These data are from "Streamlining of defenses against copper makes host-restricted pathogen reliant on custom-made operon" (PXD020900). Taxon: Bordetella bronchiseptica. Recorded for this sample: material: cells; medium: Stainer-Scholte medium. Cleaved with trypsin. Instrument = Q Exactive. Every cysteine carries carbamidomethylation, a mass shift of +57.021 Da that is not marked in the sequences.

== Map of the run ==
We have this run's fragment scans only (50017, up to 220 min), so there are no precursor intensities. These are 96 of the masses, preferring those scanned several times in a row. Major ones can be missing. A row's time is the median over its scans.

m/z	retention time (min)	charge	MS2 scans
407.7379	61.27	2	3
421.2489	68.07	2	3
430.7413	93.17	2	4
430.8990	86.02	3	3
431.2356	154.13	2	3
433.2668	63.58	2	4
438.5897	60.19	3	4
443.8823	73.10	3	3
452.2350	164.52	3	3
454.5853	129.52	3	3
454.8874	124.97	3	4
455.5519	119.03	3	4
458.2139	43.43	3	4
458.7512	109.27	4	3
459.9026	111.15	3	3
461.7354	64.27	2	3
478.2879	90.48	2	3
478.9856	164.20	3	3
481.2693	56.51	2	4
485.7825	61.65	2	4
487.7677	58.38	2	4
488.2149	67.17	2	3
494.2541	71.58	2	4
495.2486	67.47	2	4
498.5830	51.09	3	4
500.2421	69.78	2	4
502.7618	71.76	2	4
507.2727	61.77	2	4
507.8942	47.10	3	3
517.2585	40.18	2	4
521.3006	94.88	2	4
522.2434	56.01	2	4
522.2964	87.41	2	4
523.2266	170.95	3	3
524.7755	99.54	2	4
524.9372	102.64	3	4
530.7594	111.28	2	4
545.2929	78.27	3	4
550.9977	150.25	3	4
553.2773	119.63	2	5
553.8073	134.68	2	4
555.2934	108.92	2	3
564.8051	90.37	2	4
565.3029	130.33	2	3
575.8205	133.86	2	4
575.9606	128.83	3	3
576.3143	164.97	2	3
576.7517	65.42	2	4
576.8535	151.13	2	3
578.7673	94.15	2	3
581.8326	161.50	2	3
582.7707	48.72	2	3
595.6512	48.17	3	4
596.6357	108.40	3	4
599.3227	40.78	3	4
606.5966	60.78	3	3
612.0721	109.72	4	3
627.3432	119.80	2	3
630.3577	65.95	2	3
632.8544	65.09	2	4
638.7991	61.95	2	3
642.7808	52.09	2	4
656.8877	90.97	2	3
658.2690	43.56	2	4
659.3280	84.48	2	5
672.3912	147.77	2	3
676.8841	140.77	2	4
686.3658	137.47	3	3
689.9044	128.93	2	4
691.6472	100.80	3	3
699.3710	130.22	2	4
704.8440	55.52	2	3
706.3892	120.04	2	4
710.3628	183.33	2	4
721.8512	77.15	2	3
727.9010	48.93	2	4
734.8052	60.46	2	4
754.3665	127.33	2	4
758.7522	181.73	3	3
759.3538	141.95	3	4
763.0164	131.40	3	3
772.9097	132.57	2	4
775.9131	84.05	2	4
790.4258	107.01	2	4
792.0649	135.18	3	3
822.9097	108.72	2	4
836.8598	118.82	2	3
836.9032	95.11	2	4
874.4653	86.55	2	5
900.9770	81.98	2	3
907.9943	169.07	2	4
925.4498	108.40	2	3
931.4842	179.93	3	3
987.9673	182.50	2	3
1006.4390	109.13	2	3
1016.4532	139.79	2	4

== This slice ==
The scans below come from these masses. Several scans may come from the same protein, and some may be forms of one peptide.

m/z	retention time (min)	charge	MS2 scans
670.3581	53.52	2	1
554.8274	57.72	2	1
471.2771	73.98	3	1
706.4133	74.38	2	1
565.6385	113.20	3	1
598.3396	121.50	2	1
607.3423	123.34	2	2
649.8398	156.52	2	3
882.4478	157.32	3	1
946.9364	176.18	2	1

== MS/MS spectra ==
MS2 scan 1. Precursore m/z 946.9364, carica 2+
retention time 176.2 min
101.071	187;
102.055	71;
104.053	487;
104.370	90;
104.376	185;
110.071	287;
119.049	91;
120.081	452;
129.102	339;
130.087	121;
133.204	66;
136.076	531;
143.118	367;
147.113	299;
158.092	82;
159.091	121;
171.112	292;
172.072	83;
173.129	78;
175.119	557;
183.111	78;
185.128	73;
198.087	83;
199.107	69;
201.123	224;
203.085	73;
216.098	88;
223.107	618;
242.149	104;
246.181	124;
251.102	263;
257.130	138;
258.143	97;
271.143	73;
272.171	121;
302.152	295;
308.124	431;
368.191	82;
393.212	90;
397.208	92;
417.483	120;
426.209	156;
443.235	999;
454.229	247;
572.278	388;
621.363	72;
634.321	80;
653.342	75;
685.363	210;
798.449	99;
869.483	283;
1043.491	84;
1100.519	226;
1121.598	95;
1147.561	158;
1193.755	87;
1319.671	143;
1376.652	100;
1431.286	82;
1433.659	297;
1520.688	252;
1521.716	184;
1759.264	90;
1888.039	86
Peak annotations: imm(E) 102.055; imm(M) 104.053; imm(Y) 136.076; a2 143.118; y1-17 158.092; b2 171.112; GN internal 172.072; y1 175.119; AL internal 185.128; ASG-18 internal 198.087; MA internal 203.085; ASG internal 216.098; b3 302.152; IEPG internal 397.208; y4-17 426.209; y4 443.235; y5 572.278; y6 685.363; y7 798.449; y8 869.483; y10 1147.561; y13 1376.652; y14 1433.659; y15 1520.688
Assignment: GLMASGGGDYDALIEPGNR
Estimated confidence: 90%
Protein: AMP nucleosidase (amn, A0ABR4RK77)

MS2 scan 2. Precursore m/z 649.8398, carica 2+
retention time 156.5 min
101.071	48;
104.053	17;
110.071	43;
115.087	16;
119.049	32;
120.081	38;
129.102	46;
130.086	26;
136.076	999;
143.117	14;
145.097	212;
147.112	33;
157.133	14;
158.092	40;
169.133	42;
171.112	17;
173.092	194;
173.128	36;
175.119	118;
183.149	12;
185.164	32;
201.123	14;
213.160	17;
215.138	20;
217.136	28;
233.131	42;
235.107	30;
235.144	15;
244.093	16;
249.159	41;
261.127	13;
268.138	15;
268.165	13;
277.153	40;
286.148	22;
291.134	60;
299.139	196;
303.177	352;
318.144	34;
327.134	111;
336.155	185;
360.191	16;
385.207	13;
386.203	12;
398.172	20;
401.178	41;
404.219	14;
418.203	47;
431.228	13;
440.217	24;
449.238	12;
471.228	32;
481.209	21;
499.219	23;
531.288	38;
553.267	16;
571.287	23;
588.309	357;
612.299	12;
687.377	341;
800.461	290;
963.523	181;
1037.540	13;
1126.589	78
Peak annotations: imm(Y) 136.076; GI-28 internal 143.117; a2 145.097; y1-17 158.092; GI internal 171.112; b2 173.092; y1 175.119; LV-28 internal 185.164; LV internal 213.160; AY internal 235.107; DGA internal 244.093; YL-28 internal 249.159; YL internal 277.153; y3-17 286.148; YY-28 internal 299.139; y3 303.177; b3-18 318.144; YY internal 327.134; b3 336.155; VGID internal 385.207; AYY internal 398.172; y4-17 401.178; y4 418.203; YYL internal 440.217; b4-18 481.209; b4 499.219; y5 531.288; y6-17 571.287; y6 588.309; b5 612.299; y7 687.377; y8 800.461; y9 963.523; y10 1126.589
Assignment: TAYYLVGIDGAR
Estimated confidence: 99%
Protein: 3-hydroxyacyl-[acyl-carrier-protein] dehydratase FabZ (fabZ, Q7WJ83)

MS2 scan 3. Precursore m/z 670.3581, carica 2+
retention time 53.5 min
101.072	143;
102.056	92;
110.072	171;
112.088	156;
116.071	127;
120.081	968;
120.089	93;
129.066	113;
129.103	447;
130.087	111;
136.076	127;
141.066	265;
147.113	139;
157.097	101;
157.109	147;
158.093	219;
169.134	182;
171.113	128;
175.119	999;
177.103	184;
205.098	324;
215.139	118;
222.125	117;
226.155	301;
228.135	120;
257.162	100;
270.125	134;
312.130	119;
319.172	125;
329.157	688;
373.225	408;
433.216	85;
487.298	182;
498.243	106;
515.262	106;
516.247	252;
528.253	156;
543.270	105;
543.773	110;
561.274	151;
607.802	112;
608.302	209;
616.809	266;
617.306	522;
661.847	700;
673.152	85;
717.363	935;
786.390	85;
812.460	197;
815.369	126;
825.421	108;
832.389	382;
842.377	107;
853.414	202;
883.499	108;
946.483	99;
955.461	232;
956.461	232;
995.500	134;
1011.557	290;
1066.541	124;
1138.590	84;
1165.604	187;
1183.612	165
Peak annotations: imm(Q) 101.072; imm(E) 102.056; imm(R-17) 112.088; y1-18 157.109; y1-17 158.093; y1 175.119; y2-17 257.162; b3-17 312.130; b3 329.157; y5 487.298; b10^2 498.243; b5 528.253; parent-17^2 661.847; y8 812.460; a8 825.421; b8 853.414; y9 883.499; b10 995.500; y10 1011.557; b11 1066.541; b12 1165.604; y12 1183.612
Assignment: RGDQAPVEAAAVR
Estimated confidence: 99%
Protein: AMP nucleosidase (amn, A0ABR4RK77)

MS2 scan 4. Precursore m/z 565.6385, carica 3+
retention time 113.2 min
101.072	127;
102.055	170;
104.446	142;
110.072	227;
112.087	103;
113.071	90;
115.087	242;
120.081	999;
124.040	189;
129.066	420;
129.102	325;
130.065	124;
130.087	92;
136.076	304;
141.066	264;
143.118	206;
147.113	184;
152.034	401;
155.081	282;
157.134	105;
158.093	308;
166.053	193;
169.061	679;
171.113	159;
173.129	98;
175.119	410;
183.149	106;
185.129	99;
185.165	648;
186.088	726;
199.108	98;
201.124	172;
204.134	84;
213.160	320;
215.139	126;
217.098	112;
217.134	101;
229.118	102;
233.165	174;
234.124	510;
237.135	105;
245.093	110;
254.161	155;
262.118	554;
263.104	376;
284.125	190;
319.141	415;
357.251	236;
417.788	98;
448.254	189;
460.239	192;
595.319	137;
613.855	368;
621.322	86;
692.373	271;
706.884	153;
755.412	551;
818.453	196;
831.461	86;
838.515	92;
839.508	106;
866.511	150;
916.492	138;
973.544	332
Peak annotations: imm(Q) 101.072; imm(E) 102.055; imm(R-17) 112.087; imm(F) 120.081; a2 158.093; b2-17 169.061; y1 175.119; b2 186.088; PGE internal 284.125; y4 448.254; y5 595.319; y11^2 613.855; y6 692.373; y13^2 706.884; y14^2 755.412; y9 973.544
Assignment: GQPGEPRPLAPFTATR
Estimated confidence: 99%
Protein: AMP nucleosidase (amn, A0ABR4RK77)

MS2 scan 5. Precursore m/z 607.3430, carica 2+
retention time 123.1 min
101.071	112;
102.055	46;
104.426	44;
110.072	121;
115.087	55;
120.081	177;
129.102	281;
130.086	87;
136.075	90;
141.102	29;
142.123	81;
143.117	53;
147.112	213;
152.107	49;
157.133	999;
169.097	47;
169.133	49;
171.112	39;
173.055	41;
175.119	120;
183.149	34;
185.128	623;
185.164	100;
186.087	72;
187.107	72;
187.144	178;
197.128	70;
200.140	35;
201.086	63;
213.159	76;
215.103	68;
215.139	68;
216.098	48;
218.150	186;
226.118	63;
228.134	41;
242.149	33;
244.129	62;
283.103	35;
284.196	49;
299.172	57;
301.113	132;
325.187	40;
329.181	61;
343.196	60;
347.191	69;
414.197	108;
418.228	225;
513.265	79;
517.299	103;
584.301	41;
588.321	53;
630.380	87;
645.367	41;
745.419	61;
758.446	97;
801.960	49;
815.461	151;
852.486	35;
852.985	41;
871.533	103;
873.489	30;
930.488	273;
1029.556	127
Peak annotations: imm(Q) 101.071; imm(E) 102.055; y1-18 129.102; y1-17 130.086; VA-28 internal 143.117; y1 147.112; a2 157.133; VA internal 171.112; DG internal 173.055; b2 185.128; LV-28 internal 185.164; GQ internal 186.087; VD-28 internal 187.107; y2-18 200.140; AE internal 201.086; LV internal 213.159; VD internal 215.103; y2 218.150; QL internal 242.149; b3 284.196; GQL internal 299.172; DGQ internal 301.113; y3-18 329.181; y3 347.191; DGQL internal 414.197; y4 418.228; y5 517.299; b6 584.301; y6 630.380; y7 758.446; y8 815.461; y9 930.488; y10 1029.556
Assignment: ALVDGQLVAEAK
Estimated confidence: 99%
Protein: 3-hydroxyacyl-[acyl-carrier-protein] dehydratase FabZ (fabZ, Q7WJ83)

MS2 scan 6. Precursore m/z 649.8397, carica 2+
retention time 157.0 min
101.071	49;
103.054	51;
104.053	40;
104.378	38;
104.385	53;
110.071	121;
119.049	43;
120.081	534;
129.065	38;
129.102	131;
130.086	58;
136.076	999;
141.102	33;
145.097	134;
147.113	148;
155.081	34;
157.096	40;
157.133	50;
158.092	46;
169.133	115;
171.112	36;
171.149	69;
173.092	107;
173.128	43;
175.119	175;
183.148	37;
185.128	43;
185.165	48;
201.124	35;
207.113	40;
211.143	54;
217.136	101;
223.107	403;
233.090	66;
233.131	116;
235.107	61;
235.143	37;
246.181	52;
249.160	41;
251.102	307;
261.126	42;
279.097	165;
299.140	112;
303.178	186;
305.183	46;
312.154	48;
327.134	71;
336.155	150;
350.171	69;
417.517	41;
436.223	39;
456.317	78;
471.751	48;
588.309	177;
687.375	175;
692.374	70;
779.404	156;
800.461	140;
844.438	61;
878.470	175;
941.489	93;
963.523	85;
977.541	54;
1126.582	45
Same precursor as scan 2. The peaks in common include that scan's b3, y1, y3, y6, y7, y8, y9 and y10.
Peak annotations: imm(Y) 136.076; a2 145.097; b2-18 155.081; y1-17 158.092; b2 173.092; y1 175.119; y3 303.178; b3 336.155; y6 588.309; y7 687.375; y8 800.461; y9 963.523; y10 1126.582
Assignment: TAYYLVGIDGAR
Estimated confidence: 99%
Protein: 3-hydroxyacyl-[acyl-carrier-protein] dehydratase FabZ (fabZ, Q7WJ83)

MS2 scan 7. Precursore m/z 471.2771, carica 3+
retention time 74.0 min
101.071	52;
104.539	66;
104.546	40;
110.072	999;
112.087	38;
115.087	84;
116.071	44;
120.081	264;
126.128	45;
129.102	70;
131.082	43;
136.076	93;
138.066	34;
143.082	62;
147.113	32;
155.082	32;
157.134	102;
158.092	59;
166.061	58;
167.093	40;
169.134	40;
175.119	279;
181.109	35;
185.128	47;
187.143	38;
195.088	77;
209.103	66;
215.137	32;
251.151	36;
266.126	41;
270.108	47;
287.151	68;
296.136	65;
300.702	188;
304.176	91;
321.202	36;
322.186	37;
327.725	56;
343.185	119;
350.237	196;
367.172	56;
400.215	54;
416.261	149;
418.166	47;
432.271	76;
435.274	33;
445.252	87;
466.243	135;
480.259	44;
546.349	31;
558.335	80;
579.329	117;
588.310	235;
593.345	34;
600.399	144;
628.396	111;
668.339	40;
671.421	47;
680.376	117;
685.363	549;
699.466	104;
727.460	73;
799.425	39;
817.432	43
Peak annotations: imm(Q) 101.071; imm(R-17) 112.087; imm(F) 120.081; y1-17 158.092; y1 175.119; PGD internal 270.108; b2-17 287.151; b2 304.176; y6^2 343.185; y3 416.261; b3 432.271; y5 588.310; a5 600.399; b5 628.396; y6-17 668.339; y6 685.363; a6 699.466; b6 727.460
Assignment: FRKPVVPGDQLR
Estimated confidence: 99%
Protein: 3-hydroxyacyl-[acyl-carrier-protein] dehydratase FabZ (fabZ, Q7WJ83)
Looks chimeric with: TGHALLHTLYQR, charge 3, m/z 470.59; its peaks: b3 296.136; b4 367.172; y3 466.243; b5 480.259; y4 579.329; y5 680.376; y6 817.432

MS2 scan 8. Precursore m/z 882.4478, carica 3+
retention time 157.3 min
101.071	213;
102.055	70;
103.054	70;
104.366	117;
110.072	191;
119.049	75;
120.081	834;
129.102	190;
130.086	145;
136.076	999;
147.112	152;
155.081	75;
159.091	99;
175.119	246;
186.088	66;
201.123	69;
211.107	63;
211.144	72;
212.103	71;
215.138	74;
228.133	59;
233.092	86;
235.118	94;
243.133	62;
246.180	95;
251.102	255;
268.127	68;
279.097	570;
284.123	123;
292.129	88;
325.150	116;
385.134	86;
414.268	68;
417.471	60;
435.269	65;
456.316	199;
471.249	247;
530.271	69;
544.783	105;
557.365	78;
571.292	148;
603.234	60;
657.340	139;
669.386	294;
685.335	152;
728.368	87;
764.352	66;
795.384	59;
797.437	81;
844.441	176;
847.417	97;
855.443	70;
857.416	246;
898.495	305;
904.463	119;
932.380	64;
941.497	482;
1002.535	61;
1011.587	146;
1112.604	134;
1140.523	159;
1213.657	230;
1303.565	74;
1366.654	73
Peak annotations: imm(Q) 101.071; imm(E) 102.055; imm(H) 110.072; imm(F) 120.081; imm(Y) 136.076; PG internal 155.081; y1 175.119; b2 201.123; TI internal 215.138; SY-18 internal 233.092; PH internal 235.118; SY internal 251.102; EPG internal 284.123; YQ internal 292.129; y3 435.269; b6 657.340; y5 669.386; b7 728.368; y6 797.437; b8 857.416; y7 898.495; y8 1011.587; y9 1112.604; b11 1140.523; y10 1213.657
Assignment: LSYGHVAEPGEYQTTITQPHLFR isolated at M+1
Estimated confidence: 98%
Protein: AMP nucleosidase (amn, A0ABR4RK77)

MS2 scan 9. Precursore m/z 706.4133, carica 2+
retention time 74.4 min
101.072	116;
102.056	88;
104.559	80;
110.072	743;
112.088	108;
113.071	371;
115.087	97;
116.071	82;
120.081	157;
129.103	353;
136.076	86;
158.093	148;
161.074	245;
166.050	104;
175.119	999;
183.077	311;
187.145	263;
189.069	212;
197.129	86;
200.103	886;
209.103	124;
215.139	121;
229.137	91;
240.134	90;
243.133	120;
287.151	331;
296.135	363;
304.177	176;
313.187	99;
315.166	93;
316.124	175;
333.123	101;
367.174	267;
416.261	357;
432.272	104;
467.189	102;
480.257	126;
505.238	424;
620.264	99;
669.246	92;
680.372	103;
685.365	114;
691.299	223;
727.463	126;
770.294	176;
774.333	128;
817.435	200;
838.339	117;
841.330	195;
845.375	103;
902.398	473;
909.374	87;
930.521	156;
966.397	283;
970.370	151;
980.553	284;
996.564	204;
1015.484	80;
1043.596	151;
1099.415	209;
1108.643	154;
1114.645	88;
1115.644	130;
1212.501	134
Same neutral mass as scan 7, in a different charge state and at about the same time. The peaks in common include that scan's b2, b3, b6, y1, y3 and y6.
Peak annotations: imm(Q) 101.072; imm(R-17) 112.088; imm(F) 120.081; y1-17 158.093; y1 175.119; b2-17 287.151; b2 304.177; y3 416.261; b3 432.272; y6 685.365; b6 727.463; y9 980.553; b9 996.564; y10 1108.643
Assignment: FRKPVVPGDQLR
Estimated confidence: 90%
Protein: 3-hydroxyacyl-[acyl-carrier-protein] dehydratase FabZ (fabZ, Q7WJ83)
Looks chimeric with: TGHALLHTLYQR, charge 2, m/z 705.39; its peaks: b3 296.135; b4 367.174; b5 480.257; y5 680.372; y6 817.435; y7 930.521; y8 1043.596; y9 1114.645

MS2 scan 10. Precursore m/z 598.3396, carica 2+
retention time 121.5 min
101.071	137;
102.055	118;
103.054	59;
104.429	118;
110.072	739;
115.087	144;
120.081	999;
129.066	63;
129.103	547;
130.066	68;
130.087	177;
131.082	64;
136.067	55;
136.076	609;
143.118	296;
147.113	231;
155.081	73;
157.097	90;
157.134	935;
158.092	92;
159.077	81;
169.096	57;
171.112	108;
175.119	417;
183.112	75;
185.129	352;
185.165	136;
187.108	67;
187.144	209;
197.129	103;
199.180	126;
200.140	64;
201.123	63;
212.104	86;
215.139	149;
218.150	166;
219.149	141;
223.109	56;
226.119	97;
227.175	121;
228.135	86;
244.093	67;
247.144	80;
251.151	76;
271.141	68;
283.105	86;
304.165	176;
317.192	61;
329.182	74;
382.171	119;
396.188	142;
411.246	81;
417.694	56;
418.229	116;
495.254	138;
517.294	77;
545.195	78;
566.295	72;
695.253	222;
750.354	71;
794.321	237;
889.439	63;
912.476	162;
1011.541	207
Against scan 5, this peptide measures about 18.01 Da lighter. Shared peaks include that scan's b2, y1, y2, y4 and y5. Shifted by that mass: scan 5's b6 to 566.295, y9 to 912.476, y10 to 1011.541.
Peak annotations: imm(Q) 101.071; imm(E) 102.055; y1-18 129.103; y1-17 130.087; y1 147.113; a2 157.134; b2 185.129; y2-18 200.140; y2-17 201.123; y2 218.150; D[Dehydrated]GQ internal 283.105; y3-18 329.182; VD[Dehydrated]GQ internal 382.171; D[Dehydrated]GQL internal 396.188; y4 418.229; y5 517.294; b6 566.295; y9 912.476; y10 1011.541
Assignment: ALVD[Dehydrated]GQLVAEAK
Estimated confidence: 85%
Protein: 3-hydroxyacyl-[acyl-carrier-protein] dehydratase FabZ (fabZ, Q7WJ83)

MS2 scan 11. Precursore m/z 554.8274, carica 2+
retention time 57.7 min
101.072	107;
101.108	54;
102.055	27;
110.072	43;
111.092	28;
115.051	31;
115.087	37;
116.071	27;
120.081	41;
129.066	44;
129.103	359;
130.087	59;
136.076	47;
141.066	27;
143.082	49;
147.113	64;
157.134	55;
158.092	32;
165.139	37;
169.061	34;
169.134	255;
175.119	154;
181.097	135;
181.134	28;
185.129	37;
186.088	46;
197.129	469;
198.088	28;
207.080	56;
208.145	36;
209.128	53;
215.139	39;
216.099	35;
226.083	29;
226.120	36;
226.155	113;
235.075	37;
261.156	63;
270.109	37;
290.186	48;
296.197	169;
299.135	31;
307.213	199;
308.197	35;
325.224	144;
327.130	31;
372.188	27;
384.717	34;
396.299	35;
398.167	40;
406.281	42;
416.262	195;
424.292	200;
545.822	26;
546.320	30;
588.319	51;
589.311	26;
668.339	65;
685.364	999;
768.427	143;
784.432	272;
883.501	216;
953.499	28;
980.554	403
Relative to scan 7, the neutral mass is about 303.17 Da lighter. Shared peaks include that scan's y1, y3 and y6. Moved by the same mass: that scan's b5 to 325.224 (b3 here), b6 to 424.292 (b4 here).
Peak annotations: imm(Q) 101.072; a1 101.108; y1-17 158.092; PV-28 internal 169.134; y1 175.119; PV internal 197.129; b2-18 208.145; b2-17 209.128; b2 226.155; PGD internal 270.109; PVV internal 296.197; b3-18 307.213; b3-17 308.197; b3 325.224; a4 396.299; PGDQ internal 398.167; b4-18 406.281; y3 416.262; b4 424.292; parent-18^2 545.822; parent-17^2 546.320; y6-17 668.339; y6 685.364; y7 784.432; y8 883.501; y9 980.554
Assignment: KPVVPGDQLR
Estimated confidence: 99%
Protein: 3-hydroxyacyl-[acyl-carrier-protein] dehydratase FabZ (fabZ, Q7WJ83)

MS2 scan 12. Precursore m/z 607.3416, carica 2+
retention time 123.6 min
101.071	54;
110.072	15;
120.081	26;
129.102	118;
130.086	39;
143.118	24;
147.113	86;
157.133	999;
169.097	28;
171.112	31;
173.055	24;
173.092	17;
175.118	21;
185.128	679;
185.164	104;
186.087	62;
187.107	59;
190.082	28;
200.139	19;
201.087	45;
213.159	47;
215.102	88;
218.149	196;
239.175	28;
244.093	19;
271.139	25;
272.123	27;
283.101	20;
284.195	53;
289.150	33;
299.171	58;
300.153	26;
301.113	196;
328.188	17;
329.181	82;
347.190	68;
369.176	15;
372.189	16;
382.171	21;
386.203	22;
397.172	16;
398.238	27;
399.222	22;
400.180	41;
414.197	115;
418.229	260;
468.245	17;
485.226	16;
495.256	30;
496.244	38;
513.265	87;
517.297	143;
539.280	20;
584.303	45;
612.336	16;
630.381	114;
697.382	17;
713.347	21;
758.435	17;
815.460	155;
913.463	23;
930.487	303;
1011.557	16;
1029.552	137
The same precursor as scan 5. The peaks in common include scan 5's y3, y4, y5, y6, y7, y8, y9 and y10.
Peak annotations: imm(Q) 101.071; y1-18 129.102; y1-17 130.086; VA-28 internal 143.118; y1 147.113; a2 157.133; VA internal 171.112; DG internal 173.055; AE-28 internal 173.092; b2 185.128; LV-28 internal 185.164; GQ internal 186.087; VD-28 internal 187.107; y2-18 200.139; AE internal 201.087; LV internal 213.159; VD internal 215.102; y2 218.149; VDG internal 272.123; b3 284.195; GQL internal 299.171; VAE internal 300.153; DGQ internal 301.113; LVD internal 328.188; y3-18 329.181; y3 347.190; GQLV internal 398.238; b4 399.222; VDGQ internal 400.180; DGQL internal 414.197; y4 418.229; y5 517.297; b6 584.303; y6 630.381; b7 697.382; y7 758.435; y8 815.460; y9-17 913.463; y9 930.487; y10 1029.552
Assignment: ALVDGQLVAEAK
Estimated confidence: 99%
Protein: 3-hydroxyacyl-[acyl-carrier-protein] dehydratase FabZ (fabZ, Q7WJ83)

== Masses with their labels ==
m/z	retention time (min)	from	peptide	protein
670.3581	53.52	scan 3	RGDQAPVEAAAVR	amn
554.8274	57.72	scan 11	KPVVPGDQLR	fabZ
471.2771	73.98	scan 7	FRKPVVPGDQLR	fabZ
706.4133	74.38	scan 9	FRKPVVPGDQLR	fabZ
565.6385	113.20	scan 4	GQPGEPRPLAPFTATR	amn
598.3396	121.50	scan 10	ALVD[Dehydrated]GQLVAEAK	fabZ
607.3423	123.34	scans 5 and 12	ALVDGQLVAEAK	fabZ
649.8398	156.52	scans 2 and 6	TAYYLVGIDGAR	fabZ
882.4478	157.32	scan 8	LSYGHVAEPGEYQTTITQPHLFR isolated at M+1	amn
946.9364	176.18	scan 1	GLMASGGGDYDALIEPGNR	amn

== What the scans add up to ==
- Scans 1, 3, 4 and 8: 4 peptides of AMP nucleosidase (amn, A0ABR4RK77). These scans cover residues 80-102, 176-191, 232-250 and 254-266 of its 496 residues.
- Scans 2, 5, 6, 7, 9, 10, 11 and 12: 4 peptides of 3-hydroxyacyl-[acyl-carrier-protein] dehydratase FabZ (fabZ, Q7WJ83). These scans cover residues 88-111 and 130-141 of its 151 residues.